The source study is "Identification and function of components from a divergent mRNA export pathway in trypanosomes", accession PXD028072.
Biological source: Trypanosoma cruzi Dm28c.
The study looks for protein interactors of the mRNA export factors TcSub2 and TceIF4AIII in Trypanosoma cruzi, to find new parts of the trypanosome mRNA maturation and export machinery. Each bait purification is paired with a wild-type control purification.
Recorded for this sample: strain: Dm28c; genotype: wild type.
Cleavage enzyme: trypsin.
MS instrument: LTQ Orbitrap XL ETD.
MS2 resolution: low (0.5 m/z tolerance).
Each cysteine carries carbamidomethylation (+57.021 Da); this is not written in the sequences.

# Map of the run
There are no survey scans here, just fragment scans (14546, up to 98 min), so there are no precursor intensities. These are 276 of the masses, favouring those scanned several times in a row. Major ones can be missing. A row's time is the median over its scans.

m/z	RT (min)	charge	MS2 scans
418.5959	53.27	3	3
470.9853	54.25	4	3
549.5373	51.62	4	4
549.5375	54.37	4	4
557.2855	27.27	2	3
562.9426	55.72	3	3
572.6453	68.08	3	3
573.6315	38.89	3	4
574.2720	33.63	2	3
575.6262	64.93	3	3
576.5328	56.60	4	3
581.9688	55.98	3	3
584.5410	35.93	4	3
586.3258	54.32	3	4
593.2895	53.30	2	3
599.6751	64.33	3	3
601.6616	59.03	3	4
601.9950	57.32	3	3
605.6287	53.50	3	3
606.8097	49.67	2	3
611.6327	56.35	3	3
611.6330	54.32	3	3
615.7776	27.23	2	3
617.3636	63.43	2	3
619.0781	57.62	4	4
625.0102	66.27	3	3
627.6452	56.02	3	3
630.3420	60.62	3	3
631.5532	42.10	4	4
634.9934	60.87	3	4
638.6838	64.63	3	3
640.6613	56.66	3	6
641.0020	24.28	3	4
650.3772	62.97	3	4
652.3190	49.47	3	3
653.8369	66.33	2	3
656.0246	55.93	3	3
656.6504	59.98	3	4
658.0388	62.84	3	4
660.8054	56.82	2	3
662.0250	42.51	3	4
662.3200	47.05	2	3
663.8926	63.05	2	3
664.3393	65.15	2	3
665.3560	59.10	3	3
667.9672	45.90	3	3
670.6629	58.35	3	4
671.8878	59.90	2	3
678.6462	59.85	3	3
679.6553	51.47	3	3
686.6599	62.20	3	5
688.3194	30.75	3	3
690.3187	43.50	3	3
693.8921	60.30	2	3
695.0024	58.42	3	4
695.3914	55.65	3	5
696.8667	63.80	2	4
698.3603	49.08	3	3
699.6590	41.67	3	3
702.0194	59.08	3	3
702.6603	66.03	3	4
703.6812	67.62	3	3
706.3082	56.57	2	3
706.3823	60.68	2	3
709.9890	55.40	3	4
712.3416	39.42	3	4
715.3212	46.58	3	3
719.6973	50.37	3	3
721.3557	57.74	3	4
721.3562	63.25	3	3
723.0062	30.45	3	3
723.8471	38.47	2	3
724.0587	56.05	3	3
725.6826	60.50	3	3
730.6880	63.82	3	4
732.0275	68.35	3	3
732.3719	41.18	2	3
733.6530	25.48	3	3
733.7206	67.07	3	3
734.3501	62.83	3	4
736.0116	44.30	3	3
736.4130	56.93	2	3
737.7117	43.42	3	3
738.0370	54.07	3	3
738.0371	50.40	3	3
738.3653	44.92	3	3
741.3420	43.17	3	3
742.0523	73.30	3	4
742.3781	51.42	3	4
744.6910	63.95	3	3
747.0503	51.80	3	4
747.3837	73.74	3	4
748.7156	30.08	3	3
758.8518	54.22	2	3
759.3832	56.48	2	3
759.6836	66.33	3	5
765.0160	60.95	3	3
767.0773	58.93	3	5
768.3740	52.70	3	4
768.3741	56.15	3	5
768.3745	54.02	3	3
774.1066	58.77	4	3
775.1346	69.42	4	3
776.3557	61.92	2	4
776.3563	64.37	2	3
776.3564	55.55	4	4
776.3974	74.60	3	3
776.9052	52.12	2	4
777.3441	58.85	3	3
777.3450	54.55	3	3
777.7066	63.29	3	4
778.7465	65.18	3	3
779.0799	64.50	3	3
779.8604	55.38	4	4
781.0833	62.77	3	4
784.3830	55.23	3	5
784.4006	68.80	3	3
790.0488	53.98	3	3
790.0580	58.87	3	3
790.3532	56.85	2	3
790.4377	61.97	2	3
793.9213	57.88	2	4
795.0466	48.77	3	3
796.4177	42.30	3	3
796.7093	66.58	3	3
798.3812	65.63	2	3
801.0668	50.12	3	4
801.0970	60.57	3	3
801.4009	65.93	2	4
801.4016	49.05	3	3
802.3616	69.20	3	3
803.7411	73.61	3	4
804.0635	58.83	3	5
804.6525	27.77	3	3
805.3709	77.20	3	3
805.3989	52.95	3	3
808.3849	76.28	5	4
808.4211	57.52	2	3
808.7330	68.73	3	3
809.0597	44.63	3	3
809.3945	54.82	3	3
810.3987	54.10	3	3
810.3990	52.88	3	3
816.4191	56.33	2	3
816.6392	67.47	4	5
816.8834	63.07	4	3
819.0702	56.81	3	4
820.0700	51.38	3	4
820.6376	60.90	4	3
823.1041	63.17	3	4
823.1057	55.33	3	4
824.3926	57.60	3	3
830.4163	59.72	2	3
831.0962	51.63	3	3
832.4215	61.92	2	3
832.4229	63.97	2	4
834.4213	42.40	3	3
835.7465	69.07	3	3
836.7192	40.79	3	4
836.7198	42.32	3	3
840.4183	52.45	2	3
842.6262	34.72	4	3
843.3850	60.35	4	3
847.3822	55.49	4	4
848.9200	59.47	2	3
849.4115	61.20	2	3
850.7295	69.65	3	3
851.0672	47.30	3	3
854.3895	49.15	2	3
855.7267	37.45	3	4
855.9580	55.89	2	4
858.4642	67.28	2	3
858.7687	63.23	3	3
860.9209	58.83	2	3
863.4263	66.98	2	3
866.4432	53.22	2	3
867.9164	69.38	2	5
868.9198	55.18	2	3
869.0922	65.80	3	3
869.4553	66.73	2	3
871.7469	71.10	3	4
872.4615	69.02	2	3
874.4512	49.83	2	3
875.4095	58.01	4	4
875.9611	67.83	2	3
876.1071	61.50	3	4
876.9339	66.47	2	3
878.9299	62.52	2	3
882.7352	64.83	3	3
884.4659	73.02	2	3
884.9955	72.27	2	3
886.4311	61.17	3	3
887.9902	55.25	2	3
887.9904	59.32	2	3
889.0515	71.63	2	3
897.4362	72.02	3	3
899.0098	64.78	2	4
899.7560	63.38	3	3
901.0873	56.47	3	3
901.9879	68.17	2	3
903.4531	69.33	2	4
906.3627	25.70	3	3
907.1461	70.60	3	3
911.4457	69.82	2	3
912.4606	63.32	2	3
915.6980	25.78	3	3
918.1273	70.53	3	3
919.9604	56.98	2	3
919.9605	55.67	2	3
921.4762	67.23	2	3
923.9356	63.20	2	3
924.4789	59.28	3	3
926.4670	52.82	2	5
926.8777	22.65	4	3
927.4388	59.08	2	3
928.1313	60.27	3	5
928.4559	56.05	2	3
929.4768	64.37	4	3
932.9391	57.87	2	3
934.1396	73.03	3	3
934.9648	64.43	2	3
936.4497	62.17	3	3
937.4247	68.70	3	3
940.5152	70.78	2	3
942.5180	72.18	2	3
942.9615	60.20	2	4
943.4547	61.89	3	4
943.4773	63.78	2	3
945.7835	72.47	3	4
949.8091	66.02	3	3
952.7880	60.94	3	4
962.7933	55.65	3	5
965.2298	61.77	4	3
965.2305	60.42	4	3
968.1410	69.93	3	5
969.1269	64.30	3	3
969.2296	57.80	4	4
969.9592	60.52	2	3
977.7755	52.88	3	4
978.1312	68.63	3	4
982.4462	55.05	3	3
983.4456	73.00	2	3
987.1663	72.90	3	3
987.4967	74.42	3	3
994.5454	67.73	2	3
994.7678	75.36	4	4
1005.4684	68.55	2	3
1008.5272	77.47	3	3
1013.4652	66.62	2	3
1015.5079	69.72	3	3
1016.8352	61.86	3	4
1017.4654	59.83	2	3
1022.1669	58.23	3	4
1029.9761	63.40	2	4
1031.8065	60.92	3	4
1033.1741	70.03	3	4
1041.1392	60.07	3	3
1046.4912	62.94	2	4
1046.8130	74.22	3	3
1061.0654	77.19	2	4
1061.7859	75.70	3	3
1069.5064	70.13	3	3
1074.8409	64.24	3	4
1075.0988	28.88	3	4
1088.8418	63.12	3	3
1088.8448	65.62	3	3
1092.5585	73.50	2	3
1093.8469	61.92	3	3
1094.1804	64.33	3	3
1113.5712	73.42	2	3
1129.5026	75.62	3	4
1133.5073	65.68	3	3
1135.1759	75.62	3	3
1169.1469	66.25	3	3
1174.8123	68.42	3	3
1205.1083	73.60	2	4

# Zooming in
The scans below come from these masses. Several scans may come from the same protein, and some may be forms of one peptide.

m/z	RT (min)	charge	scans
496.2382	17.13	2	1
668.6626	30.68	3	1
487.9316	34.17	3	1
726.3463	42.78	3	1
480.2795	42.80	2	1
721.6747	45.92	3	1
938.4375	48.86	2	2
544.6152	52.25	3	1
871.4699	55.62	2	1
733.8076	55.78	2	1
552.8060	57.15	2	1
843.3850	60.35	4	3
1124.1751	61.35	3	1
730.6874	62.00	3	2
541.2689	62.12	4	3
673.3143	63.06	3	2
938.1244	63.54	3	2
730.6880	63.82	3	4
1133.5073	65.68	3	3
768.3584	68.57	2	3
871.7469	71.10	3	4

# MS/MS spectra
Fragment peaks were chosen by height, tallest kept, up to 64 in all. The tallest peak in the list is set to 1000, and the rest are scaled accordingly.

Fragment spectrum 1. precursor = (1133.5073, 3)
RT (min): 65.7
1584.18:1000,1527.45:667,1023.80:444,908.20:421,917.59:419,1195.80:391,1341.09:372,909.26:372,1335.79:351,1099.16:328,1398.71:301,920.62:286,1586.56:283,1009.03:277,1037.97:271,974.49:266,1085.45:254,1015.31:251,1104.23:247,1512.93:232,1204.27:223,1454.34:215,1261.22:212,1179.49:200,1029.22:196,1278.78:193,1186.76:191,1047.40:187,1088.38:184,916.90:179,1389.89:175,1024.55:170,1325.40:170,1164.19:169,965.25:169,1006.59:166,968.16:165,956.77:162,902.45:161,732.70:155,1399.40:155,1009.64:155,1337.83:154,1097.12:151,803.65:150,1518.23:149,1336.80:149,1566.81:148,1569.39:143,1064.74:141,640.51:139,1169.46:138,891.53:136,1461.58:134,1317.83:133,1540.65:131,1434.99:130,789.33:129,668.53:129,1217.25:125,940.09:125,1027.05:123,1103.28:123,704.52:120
Matched peaks: none made
Best hit: not identified

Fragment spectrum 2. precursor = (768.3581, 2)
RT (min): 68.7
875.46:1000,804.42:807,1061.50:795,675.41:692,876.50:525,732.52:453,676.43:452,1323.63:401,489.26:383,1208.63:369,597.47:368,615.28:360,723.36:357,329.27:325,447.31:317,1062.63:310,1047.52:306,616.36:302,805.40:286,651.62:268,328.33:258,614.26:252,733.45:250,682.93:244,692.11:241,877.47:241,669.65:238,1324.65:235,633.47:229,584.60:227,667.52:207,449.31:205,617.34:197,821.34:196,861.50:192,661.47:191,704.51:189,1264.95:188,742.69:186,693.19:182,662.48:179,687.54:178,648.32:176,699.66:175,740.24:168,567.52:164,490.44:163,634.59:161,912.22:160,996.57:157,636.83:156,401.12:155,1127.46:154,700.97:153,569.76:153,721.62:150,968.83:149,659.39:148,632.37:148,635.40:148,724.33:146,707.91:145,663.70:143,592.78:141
Matched peaks: none made
Best hit: not identified

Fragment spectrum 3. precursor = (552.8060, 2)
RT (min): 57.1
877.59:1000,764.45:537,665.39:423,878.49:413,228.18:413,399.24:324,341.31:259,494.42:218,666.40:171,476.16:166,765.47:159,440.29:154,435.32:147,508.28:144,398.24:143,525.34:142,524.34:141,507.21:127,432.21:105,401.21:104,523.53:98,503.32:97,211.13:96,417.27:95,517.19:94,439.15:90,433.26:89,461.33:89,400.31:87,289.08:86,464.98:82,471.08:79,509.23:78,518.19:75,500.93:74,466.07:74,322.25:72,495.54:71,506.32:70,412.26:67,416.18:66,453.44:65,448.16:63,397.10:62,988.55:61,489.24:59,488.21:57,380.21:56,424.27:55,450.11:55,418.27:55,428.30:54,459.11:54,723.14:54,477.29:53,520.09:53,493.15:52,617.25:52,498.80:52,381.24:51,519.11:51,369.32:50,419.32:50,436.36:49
Matched peaks: y7 (877.59), y6 (764.45), y5 (665.39), y7 isotope (878.49), b2 (228.18), b3 (341.31), y8-H2O 2+ (494.42), y5 isotope (666.40), b4 (440.29), y3 (435.32), y8 2+ (503.32), b2-NH3 (211.13), y3-H2O (417.27), y2 (322.25), y8-NH3 (988.55), y3 isotope (436.36)
Best hit: VQLVDDLFR - 0.99
Source protein: Nodulin-like domain-containing protein (C4B63_48g3, A0A2V2V6I5)

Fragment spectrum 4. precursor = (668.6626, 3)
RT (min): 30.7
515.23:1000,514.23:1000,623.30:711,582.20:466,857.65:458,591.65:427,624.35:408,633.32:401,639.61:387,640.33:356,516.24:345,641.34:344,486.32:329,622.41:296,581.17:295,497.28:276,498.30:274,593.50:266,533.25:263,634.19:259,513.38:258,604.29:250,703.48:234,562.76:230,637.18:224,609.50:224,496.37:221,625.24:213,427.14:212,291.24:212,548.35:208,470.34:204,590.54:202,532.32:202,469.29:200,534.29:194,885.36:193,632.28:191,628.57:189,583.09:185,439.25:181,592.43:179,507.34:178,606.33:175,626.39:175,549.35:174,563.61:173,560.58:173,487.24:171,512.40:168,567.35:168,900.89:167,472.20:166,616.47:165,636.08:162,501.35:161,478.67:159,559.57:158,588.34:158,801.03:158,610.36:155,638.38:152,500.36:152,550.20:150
Matched peaks: b15 2+ (857.65), b5-H2O (640.33), y7 (703.48), y9 2+ (496.37), y3 (291.24), y5 (532.32), b7 (885.36), b9 2+ (507.34), y11 2+ (560.58), b14 2+ (801.03)
Best hit: REIVCVQAGQCGNQIGSK - 0.95
Source protein: Tubulin beta chain (P08562)

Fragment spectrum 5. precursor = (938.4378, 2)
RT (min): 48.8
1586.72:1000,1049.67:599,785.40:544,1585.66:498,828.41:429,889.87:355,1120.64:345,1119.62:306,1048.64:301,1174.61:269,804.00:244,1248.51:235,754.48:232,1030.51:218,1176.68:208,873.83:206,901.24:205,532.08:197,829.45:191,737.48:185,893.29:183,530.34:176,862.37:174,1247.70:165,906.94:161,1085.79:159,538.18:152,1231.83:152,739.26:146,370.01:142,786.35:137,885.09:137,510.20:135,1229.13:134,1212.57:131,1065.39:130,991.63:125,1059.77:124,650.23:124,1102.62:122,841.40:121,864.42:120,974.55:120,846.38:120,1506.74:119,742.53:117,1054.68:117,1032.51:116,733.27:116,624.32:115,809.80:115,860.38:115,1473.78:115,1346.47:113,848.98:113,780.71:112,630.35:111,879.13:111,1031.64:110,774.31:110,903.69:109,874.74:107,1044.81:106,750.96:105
Matched peaks: b14 (1585.66), b7 (828.41), y11 (1119.62), y10 (1048.64), y10-H2O (1030.51), b7 isotope (829.45), b4 (530.34), y12 (1247.70), b11-H2O (1212.57), y9 (991.63), y11-NH3 (1102.62), y9-NH3 (974.55), y8-NH3 (846.38), y14 (1506.74), y12 2+ (624.32), y10-H2O isotope (1031.64)
Best hit: [+27.9949]-EIVCVQAGQCGNQIGSK - 0.90
Source protein: Tubulin beta chain (P08562)

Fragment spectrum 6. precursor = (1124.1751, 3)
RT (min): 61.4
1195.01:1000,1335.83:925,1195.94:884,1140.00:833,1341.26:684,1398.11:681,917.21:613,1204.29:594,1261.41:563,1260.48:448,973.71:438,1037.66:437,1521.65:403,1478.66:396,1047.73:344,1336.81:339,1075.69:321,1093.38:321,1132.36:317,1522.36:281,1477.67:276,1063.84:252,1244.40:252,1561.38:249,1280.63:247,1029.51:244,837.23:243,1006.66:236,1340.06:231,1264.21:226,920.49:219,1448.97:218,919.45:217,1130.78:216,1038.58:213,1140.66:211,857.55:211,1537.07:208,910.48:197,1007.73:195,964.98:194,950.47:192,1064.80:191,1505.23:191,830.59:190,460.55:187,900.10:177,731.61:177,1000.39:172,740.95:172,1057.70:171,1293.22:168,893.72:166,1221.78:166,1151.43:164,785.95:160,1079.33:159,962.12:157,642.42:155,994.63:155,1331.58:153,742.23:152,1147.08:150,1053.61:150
Matched peaks: y15 (1335.83), y23 2+ (1140.00), y27 2+ (1398.11), y19 2+ (917.21), y25 2+ (1260.48), y20 2+ (973.71), y21 2+ (1037.66), y29 2+ (1521.65), y15 isotope (1336.81), b19 2+ (1075.69), b9 (1093.38), y28 2+ (1477.67), y11 (1063.84), b11-NH3 (1280.63), y18 2+ (837.23), y10 (1006.66), y26 2+ or b26-H2O 2+ (1340.06), y16 (1448.97), y9 (919.45), y23-H2O 2+ (1130.78), y11 isotope (1064.80), y4 or y9 2+ (460.55), y7 (731.61), y30 3+ (1057.70), y13 (1221.78), b16 2+ (962.12)
Best hit: EAESCDCLQGFQICHSLGGGTGSGMGTLLISK - 0.99
Source protein: Tubulin beta chain (P08562)

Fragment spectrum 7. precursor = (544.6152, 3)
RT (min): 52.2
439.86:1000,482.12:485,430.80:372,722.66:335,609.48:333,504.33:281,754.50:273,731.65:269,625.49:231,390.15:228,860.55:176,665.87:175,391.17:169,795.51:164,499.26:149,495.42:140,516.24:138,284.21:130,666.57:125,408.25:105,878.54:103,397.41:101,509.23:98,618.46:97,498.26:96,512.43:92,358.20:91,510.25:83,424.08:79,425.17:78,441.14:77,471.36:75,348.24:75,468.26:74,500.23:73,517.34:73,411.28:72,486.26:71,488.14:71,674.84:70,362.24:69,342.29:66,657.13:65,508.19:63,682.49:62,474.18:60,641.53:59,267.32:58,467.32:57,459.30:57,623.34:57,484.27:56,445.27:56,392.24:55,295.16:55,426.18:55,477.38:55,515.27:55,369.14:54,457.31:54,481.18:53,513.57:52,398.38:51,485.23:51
Matched peaks: y8 2+ (439.86), y8-H2O 2+ (430.80), y13-H2O 2+ (722.66), y11-H2O 2+ (609.48), y9 2+ (504.33), b7 (754.50), y13 2+ (731.65), b6 (625.49), y9-H2O 2+ or b5-NH3 (495.42), b3 (284.21), y8 (878.54), b4 (397.41), y11 2+ (618.46), b5 (512.43), y5 (623.34)
Best hit: AVLIDLEPGTM[+15.9949]DSVR - 0.99
Source protein: Tubulin beta chain (P08562)

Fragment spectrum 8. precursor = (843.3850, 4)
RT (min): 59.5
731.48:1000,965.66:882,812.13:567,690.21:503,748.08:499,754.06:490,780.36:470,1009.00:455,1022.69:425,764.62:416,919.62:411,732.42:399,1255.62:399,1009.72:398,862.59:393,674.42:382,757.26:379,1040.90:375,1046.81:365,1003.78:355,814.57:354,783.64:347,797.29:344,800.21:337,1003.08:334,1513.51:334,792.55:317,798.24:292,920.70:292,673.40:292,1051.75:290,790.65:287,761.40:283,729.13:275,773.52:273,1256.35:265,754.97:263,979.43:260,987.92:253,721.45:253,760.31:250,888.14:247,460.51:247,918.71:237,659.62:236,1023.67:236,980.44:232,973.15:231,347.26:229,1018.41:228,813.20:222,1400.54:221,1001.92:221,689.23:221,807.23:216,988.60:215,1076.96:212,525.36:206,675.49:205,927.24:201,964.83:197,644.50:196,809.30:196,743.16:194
Matched peaks: y7 (731.48), y9 (919.62), y7 isotope (732.42), b17-H2O 2+ (1009.72), y8 (862.59), y6 (674.42), b18 2+ (1046.81), y9 isotope (920.70), y23 3+ or y17-NH3 2+ (760.31), y4 or y9 2+ (460.51), b15 2+ (918.71), y3 (347.26), b17 2+ (1018.41), y10-H2O (988.60), y6 isotope (675.49)
Best hit: EAESCDCLQGFQICHSLGGGTGSGMGTLLISK - 0.90
Source protein: Tubulin beta chain (P08562)

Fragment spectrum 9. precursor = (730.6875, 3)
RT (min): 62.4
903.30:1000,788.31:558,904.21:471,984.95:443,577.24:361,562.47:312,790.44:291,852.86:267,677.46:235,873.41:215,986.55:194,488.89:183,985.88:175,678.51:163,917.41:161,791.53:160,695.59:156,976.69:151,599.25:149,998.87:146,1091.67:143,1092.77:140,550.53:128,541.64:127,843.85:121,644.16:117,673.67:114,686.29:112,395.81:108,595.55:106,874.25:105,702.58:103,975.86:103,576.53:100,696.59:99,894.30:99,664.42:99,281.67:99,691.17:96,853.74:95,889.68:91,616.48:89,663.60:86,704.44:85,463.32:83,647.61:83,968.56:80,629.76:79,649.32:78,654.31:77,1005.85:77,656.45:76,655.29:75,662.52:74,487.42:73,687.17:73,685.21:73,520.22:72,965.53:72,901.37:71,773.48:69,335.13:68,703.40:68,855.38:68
Matched peaks: y16 2+ (903.30), y14 2+ (788.31), y17 2+ (984.95), y4 (562.47), y6 (790.44), y15 2+ (852.86), y5 (677.46), b8 (873.41), b9 (986.55), y8 2+ (488.89), y6 isotope (791.53), y8 (976.69), y9 (1091.67), b10 2+ (550.53), y6 2+ (395.81), b8 isotope (874.25), y7 (889.68), b5 (616.48), y3 (463.32), b9-H2O (968.56), b4 (487.42), y6-NH3 (773.48)
Best hit: [+27.9949]-GHYTEGAELIDSVLDVCRK - 0.85
Source protein: Tubulin beta chain (P08562)

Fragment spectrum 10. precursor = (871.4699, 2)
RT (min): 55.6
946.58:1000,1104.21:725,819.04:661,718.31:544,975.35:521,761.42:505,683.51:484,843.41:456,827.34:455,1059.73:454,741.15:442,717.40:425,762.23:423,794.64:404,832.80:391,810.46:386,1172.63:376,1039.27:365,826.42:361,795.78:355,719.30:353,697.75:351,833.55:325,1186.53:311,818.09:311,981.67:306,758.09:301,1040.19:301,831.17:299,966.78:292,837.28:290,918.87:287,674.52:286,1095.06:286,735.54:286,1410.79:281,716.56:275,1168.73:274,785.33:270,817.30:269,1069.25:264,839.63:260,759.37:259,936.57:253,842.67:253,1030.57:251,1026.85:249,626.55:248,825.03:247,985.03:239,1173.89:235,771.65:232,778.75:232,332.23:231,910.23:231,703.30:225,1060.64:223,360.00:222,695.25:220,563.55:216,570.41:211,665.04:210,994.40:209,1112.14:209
Matched peaks: y9 (946.58), y7 (761.42), b6 (683.51), y10 (1059.73), y8 (832.80), y11 (1172.63), b9 (981.67), y6 (674.52), b13 (1410.79), b7-H2O (778.75), y3 (332.23), y10 isotope (1060.64), b5 (570.41)
Best hit: IVDEILLNASDNIANK - 0.90
Source protein: DNA topoisomerase 2 (TOP2, P30190)

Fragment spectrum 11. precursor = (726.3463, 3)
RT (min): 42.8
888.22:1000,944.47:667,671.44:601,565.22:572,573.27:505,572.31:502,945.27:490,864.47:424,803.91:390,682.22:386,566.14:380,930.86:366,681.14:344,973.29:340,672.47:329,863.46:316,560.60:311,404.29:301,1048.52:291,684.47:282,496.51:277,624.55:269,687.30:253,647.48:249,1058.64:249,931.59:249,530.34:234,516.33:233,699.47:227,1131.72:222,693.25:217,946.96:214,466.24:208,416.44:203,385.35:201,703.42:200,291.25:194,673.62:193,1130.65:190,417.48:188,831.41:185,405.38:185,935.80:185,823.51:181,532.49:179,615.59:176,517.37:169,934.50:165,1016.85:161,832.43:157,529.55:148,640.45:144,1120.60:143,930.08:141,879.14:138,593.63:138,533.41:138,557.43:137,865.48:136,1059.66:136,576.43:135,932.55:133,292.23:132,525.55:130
Compared with scan 4, the neutral mass is about 173.05 Da heavier. The peaks in common include that scan's y3, y5, y7, y9 2+ and y11 2+. Shifted by that mass: scan 4's b7 to 1058.64 (b8 here).
Matched peaks: b5 (671.44), b9 2+ (565.22), b4 (572.31), b5 isotope (672.47), y8 (863.46), y11 2+ (560.60), y4 (404.29), y10 (1048.52), y9 2+ (496.51), y12 2+ (624.55), b8 (1058.64), b6 2+ (416.44), y7 (703.42), y3 (291.25), b6 (831.41), b14 2+ (823.51), y5 (532.49), b8 isotope (1059.66)
Best hit: [+42.0106]-MREIVCVQAGQCGNQIGSK - 0.99
Source protein: Tubulin beta chain (P08562)

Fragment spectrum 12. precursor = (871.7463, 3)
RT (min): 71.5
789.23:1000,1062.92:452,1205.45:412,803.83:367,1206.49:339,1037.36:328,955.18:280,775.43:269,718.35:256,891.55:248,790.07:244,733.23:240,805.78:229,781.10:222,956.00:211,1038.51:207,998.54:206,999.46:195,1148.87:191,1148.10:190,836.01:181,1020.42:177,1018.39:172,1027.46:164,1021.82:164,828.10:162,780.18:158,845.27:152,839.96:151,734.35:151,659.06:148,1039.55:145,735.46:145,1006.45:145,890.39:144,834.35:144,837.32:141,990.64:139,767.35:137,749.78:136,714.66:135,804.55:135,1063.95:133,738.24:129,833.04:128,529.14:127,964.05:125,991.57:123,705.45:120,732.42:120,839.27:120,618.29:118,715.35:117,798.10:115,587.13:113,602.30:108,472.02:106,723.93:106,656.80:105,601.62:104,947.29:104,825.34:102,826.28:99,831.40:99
Matched peaks: b14 2+ (789.23), b20 2+ (1062.92), b23 2+ (1205.45), y10 (1037.36), b17 2+ or y17-H2O 2+ (955.18), y10 isotope (1038.51), b18 2+ (998.54), b22 2+ (1148.10), y18 2+ or y10-NH3 (1020.42), b12 2+ (659.06), y9 (890.39), b8 (834.35), b9 (990.64), y17 2+ (964.05), y7 (705.45), b13 2+ (732.42), y6 (618.29)
Best hit: AGPYGQIFRPDNFIFGQSGAGNNW - 0.99
Source protein: Tubulin beta chain (P08562)

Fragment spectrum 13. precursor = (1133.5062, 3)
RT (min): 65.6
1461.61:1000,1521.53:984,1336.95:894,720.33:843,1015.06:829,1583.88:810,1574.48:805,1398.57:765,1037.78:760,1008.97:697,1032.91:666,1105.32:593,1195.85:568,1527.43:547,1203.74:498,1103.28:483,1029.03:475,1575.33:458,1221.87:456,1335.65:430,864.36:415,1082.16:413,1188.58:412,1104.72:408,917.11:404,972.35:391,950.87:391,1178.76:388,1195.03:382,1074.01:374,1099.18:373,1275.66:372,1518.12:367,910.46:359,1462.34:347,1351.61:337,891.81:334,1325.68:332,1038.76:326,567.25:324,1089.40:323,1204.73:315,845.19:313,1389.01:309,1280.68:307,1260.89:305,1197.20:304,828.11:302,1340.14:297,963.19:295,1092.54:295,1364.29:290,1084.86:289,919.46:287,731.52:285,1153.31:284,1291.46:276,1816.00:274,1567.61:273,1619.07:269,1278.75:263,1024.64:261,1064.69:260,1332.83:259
Matched peaks: y29 2+ (1521.53), b6 (720.33), y21 2+ (1037.78), b17 2+ (1032.91), y24 2+ (1203.74), y13 (1221.87), y15 (1335.65), y19 2+ (917.11), b11 or b25-H2O 2+ (1325.68), b19 2+ (1089.40), b22 2+ (1197.20), y26 2+ (1340.14), y9 (919.46), y7 (731.52), y19-NH3 (1816.00), y14 (1278.75)
Best hit: [+27.9949]-EAESCDCLQGFQICHSLGGGTGSGMGTLLISK - 0.35
Source protein: Tubulin beta chain (P08562), if the peptide is right

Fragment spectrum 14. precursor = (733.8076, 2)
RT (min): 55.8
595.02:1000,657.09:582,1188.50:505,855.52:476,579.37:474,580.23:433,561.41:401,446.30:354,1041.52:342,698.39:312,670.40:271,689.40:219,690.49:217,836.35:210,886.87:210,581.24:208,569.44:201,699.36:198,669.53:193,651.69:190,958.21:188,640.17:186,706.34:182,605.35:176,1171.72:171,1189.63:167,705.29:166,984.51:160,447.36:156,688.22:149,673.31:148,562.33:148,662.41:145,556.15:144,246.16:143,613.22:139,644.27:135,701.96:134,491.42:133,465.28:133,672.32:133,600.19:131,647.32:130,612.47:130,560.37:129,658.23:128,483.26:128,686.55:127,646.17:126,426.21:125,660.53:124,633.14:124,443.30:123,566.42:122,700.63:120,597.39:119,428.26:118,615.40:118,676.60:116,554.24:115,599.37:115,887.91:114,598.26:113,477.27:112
Matched peaks: y10 2+ (595.02), y10 (1188.50), y7 (855.52), y5 (561.41), y4 (446.30), y9 (1041.52), y10 isotope (1189.63), y8 (984.51), y5 isotope (562.33), y2 (246.16), b4-H2O (465.28), b5 (612.47), b4 (483.26), b3 (426.21), y11 2+ (660.53), y4-H2O or y7 2+ (428.26)
Best hit: FMFGEMYDAEAR - 0.99
Source protein: Nodulin-like domain-containing protein (C4B63_48g3, A0A2V2V6I5)

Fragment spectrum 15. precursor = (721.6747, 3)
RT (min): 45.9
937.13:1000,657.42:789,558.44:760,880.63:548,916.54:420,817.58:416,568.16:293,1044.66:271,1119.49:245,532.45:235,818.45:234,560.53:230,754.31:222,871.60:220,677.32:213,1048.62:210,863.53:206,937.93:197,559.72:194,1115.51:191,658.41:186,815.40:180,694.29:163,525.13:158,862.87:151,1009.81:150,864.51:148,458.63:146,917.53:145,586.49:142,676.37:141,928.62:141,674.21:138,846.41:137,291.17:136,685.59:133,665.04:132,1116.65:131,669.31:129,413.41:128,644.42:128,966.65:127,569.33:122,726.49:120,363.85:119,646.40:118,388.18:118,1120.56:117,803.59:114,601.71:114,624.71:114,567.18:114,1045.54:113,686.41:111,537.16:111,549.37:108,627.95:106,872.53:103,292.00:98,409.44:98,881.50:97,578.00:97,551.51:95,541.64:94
Against scan 5, the neutral mass is about 287.14 Da heavier. The peaks in common include that scan's y10 and y12 2+. Moved by the same mass: scan 5's b4 to 817.58 (b6 here).
Matched peaks: b16 2+ (937.13), b5 (657.42), b4 or b9 2+ (558.44), b15 2+ (880.63), b7 (916.54), b6 (817.58), b8 (1044.66), y5 (532.45), b6 isotope (818.45), y11 2+ (560.53), b15-H2O 2+ (871.60), y10 (1048.62), y8 (863.53), b5 isotope (658.41), y10 2+ (525.13), b7 isotope (917.53), y13 2+ (674.21), y3 (291.17), y6 (646.40), y15 2+ (803.59), y12 2+ (624.71), b8 isotope (1045.54), b6 2+ (409.44), b10-H2O 2+ (578.00)
Best hit: [+27.9949]-MREIVCVQAGQCGNQIGSK - 0.85
Source protein: Tubulin beta chain (P08562)

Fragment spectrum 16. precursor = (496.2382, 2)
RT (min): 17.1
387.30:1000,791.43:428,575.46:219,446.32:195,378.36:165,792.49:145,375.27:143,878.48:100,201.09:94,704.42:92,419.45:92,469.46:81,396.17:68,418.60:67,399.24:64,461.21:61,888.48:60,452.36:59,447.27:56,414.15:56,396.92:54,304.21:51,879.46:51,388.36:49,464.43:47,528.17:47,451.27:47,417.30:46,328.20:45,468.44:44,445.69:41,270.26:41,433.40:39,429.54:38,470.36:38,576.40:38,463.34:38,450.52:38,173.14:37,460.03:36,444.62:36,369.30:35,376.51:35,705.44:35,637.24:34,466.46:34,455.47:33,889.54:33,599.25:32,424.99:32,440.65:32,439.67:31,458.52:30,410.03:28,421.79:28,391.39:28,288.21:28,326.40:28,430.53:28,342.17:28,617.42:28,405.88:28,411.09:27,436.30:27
Matched peaks: y7-H2O 2+ (387.30), y7 (791.43), y5 (575.46), y4 (446.32), y7 isotope (792.49), y3 (375.27), y8 (878.48), b2 (201.09), y6 (704.42), b4-H2O (399.24), y4 isotope (447.27), y2 (304.21), y8 isotope (879.46), b4 (417.30), b3-H2O (270.26), y5 isotope (576.40), a2 (173.14), y6 isotope (705.44), b6-H2O (599.25), b3 (288.21), b6 (617.42)
Best hit: LSSEEAAER - 0.99
Source protein: Nodulin-like domain-containing protein (C4B63_48g3, A0A2V2V6I5)

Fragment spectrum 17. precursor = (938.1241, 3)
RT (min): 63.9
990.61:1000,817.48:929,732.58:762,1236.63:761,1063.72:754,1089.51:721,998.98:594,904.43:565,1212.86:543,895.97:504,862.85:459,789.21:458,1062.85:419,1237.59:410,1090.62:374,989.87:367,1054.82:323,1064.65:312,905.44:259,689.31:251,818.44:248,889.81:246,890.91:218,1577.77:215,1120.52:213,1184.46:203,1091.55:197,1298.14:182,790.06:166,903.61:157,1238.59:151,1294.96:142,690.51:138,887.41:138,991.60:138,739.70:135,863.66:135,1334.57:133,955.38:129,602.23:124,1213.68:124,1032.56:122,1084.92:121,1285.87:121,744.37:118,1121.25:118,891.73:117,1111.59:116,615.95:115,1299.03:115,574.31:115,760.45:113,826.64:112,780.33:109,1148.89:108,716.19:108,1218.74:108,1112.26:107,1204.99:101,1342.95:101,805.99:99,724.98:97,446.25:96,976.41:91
Against scan 12, the neutral mass is about 199.13 Da heavier. Recurring here: scan 12's b13 2+, b14 2+, b18 2+, b20 2+ and b23 2+. Moved by the same mass, divided by the ion's charge: scan 12's y6 to 817.48 (y8 here), y7 to 904.43 (y9 here), y9 to 1089.51 (y11 here), y10 to 1236.63 (y12 here), y17 2+ to 1063.72 (y19 2+ here).
Matched peaks: y8 (817.48), b13 2+ (732.58), y12 (1236.63), y19 2+ (1063.72), y11 (1089.51), b18 2+ (998.98), y9 (904.43), y22 2+ (1212.86), b14 2+ (789.21), b20 2+ (1062.85), y12 isotope (1237.59), y11 isotope (1090.62), y18 2+ (989.87), y9 isotope (905.44), y6 (689.31), y8 isotope (818.44), y20 2+ (1120.52), y21 2+ (1184.46), b24 2+ (1298.14), y9-NH3 (887.41), b17 2+ (955.38), y10 (1032.56), b6 (574.31), y7 (760.45), b23 2+ (1204.99), y24 2+ (1342.95), y15 2+ (805.99), b5 (446.25)
Best hit: AGPYGQIFRPDNFIFGQSGAGNNWAK - 0.99
Source protein: Tubulin beta chain (P08562)

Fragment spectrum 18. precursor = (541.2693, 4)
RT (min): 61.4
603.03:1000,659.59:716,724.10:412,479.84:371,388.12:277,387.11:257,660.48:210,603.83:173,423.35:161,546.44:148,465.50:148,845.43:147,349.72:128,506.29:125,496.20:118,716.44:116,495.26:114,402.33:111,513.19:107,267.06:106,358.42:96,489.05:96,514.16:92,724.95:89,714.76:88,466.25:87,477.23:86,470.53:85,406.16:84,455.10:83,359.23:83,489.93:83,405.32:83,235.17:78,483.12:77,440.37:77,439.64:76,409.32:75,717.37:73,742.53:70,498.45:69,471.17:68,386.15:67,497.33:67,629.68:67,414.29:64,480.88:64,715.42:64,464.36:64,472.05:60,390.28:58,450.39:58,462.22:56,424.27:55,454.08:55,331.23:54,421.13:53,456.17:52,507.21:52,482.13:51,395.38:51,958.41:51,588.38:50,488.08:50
Against scan 9, this peptide measures about 27.99 Da lighter. The peaks in common include scan 9's y8 2+. Shifted by that mass: scan 9's b5 to 588.38, b8 to 845.43, b9 to 958.41.
Matched peaks: y10 2+ (603.03), y11 2+ (659.59), y12 2+ (724.10), b9 2+ (479.84), b8 2+ (423.35), y9 2+ (546.44), b8 (845.43), b7 (716.44), y8 2+ (489.05), b9 (958.41), b5 (588.38)
Best hit: GHYTEGAELIDSVLDVCRK - 0.99
Source protein: Tubulin beta chain (P08562)

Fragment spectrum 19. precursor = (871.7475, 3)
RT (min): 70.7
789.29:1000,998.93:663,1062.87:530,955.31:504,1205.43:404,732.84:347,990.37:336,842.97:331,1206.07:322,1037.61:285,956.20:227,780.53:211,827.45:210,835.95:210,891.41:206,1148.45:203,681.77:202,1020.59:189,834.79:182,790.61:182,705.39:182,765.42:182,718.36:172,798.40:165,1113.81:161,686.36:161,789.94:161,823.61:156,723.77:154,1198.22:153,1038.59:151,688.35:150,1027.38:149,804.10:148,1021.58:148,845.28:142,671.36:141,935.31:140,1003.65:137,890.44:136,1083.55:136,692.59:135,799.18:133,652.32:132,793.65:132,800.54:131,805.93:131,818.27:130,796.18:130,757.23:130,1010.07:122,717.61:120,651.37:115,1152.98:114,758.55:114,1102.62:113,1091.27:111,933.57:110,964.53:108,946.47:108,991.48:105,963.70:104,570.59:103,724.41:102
Same precursor as scan 12. Recurring here: that scan's b14 2+, b18 2+, b20 2+, b22 2+, b23 2+, y7, y9 and y10.
Matched peaks: b14 2+ (789.29), b18 2+ (998.93), b20 2+ (1062.87), b17 2+ (955.31), b23 2+ (1205.43), b13 2+ (732.84), y10 (1037.61), b22 2+ (1148.45), y18 2+ or y10-NH3 (1020.59), y7 (705.39), y10 isotope (1038.59), b19 2+ (1027.38), y9 (890.44), b21 2+ (1091.27)
Best hit: AGPYGQIFRPDNFIFGQSGAGNNW - 0.99
Source protein: Tubulin beta chain (P08562)

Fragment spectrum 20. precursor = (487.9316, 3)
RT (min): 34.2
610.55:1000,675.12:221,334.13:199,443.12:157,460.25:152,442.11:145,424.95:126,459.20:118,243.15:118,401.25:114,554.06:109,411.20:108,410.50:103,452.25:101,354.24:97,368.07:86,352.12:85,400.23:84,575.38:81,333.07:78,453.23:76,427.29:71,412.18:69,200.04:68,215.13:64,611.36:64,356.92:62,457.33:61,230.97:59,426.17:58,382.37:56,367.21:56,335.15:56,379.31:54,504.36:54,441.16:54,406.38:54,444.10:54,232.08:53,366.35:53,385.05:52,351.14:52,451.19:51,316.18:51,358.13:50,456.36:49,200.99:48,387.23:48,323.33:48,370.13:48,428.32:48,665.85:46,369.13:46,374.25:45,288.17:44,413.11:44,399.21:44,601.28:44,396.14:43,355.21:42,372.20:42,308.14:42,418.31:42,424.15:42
Matched peaks: none made
Best hit: no peptide assigned

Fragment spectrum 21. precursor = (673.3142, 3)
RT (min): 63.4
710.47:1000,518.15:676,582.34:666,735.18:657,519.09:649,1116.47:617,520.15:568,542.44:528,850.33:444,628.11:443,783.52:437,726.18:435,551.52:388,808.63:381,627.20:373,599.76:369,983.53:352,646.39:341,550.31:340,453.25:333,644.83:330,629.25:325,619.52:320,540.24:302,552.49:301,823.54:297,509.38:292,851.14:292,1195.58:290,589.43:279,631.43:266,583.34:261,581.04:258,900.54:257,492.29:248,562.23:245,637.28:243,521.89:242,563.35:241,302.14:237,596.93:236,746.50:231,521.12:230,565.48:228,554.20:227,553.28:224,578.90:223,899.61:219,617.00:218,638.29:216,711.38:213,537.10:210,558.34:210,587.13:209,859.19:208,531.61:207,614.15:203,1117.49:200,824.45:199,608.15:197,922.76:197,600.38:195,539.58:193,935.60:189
Matched peaks: y5 (710.47), b10 2+ (518.15), y4 (582.34), y12 2+ (735.18), b14 2+ (783.52), y13 2+ (808.63), y9 2+ (599.76), y7 (983.53), b5 (550.31), y3 (453.25), y6 (823.54), b10-H2O 2+ (509.38), b11 (1195.58), b11-H2O 2+ (589.43), b6-H2O (631.43), y4 isotope (583.34), y7 2+ (492.29), b3 (302.14), y15-H2O 2+ (899.61), y5 isotope (711.38), y14 2+ (859.19), y6 isotope (824.45), b16 2+ (922.76)
Best hit: MAVTFVGNNTCIQEMFR - 0.99
Source protein: Tubulin beta chain (P08562)

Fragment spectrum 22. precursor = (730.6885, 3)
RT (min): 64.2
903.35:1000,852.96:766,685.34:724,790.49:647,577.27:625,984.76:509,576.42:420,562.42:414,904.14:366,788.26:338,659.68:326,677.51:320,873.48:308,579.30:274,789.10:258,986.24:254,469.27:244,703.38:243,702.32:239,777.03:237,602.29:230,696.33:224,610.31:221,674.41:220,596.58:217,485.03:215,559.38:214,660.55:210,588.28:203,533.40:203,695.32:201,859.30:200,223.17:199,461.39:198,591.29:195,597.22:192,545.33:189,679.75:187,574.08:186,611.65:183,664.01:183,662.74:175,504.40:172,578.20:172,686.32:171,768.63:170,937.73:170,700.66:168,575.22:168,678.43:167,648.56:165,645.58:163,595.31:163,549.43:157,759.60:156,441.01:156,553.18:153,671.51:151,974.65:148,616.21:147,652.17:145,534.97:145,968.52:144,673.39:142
Same precursor as scan 9, but 2 min later. The peaks in common include that scan's b5, b8, y4, y5, y6, y14 2+, y16 2+ and y17 2+.
Matched peaks: y16 2+ (903.35), y6 (790.49), y17 2+ (984.76), y4 (562.42), y14 2+ (788.26), y11 2+ (659.68), y5 (677.51), b8 (873.48), b4-H2O (469.27), b2 (223.17), y4-NH3 (545.33), y5 isotope (678.43), y13 2+ (759.60), b5 (616.21), b6 (673.39)
Best hit: [+27.9949]-GHYTEGAELIDSVLDVCRK - 0.75
Source protein: Tubulin beta chain (P08562), if the peptide is right

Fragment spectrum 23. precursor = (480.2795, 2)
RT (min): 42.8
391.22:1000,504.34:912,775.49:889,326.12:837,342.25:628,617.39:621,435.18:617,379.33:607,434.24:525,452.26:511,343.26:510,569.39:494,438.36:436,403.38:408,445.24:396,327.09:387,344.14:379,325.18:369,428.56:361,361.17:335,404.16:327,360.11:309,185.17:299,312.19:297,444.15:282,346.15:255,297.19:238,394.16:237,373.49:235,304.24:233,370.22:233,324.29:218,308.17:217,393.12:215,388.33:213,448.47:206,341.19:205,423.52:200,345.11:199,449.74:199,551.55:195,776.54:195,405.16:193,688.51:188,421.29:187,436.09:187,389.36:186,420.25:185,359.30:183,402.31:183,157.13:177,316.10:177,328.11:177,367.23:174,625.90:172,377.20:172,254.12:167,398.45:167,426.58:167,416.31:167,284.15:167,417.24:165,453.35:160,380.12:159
Matched peaks: y3 (391.22), y4 (504.34), y7 (775.49), y5 (617.39), b6 (569.39), b4-H2O (325.18), b2 (185.17), y2 (304.24), y7 2+ (388.33), y7 isotope (776.54), y6 (688.51), a2 or y1-H2O (157.13), b3-H2O (254.12)
Best hit: ALSALLSER - 0.99
Source protein: Uncharacterized protein (TCDM_10700, V5B6S0)

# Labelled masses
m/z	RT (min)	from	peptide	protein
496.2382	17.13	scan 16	LSSEEAAER	Nodulin-like domain-containing protein (A0A2V2V6I5)
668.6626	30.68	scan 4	REIVCVQAGQCGNQIGSK	Tubulin beta chain (P08562)
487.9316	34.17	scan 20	unassigned	-
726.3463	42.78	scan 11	[+42.0106]-MREIVCVQAGQCGNQIGSK	Tubulin beta chain (P08562)
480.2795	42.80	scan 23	ALSALLSER	Uncharacterized protein (V5B6S0)
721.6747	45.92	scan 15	[+27.9949]-MREIVCVQAGQCGNQIGSK	Tubulin beta chain (P08562)
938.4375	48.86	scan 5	[+27.9949]-EIVCVQAGQCGNQIGSK	Tubulin beta chain (P08562)
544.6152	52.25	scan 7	AVLIDLEPGTM[+15.9949]DSVR	Tubulin beta chain (P08562)
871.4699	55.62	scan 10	IVDEILLNASDNIANK	TOP2
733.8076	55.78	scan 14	FMFGEMYDAEAR	Nodulin-like domain-containing protein (A0A2V2V6I5)
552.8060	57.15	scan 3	VQLVDDLFR	Nodulin-like domain-containing protein (A0A2V2V6I5)
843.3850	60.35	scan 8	EAESCDCLQGFQICHSLGGGTGSGMGTLLISK	Tubulin beta chain (P08562)
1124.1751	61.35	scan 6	EAESCDCLQGFQICHSLGGGTGSGMGTLLISK	Tubulin beta chain (P08562)
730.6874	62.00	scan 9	[+27.9949]-GHYTEGAELIDSVLDVCRK	Tubulin beta chain (P08562)
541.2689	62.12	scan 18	GHYTEGAELIDSVLDVCRK	Tubulin beta chain (P08562)
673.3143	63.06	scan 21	MAVTFVGNNTCIQEMFR	Tubulin beta chain (P08562)
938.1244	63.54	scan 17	AGPYGQIFRPDNFIFGQSGAGNNWAK	Tubulin beta chain (P08562)
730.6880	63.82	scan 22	[+27.9949]-GHYTEGAELIDSVLDVCRK (uncertain)	Tubulin beta chain (P08562), if the peptide is right
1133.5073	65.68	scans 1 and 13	[+27.9949]-EAESCDCLQGFQICHSLGGGTGSGMGTLLISK (only a guess)	Tubulin beta chain (P08562), if the peptide is right
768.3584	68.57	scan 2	unassigned	-
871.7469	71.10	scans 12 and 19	AGPYGQIFRPDNFIFGQSGAGNNW	Tubulin beta chain (P08562)

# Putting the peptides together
- Scans 3, 14 and 16: 3 peptides of Nodulin-like domain-containing protein (C4B63_48g3, A0A2V2V6I5). These scans cover residues 2-10, 214-222 and 515-526 of its 605 residues.
- Scans 4, 5, 6, 7, 8, 9, 11, 12, 15, 17, 18, 19 and 21: 9 peptides of Tubulin beta chain (P08562). These scans cover residues 1-19, 63-154 and 363-379 of its 442 residues. Scans 13 and 22 may belong here too.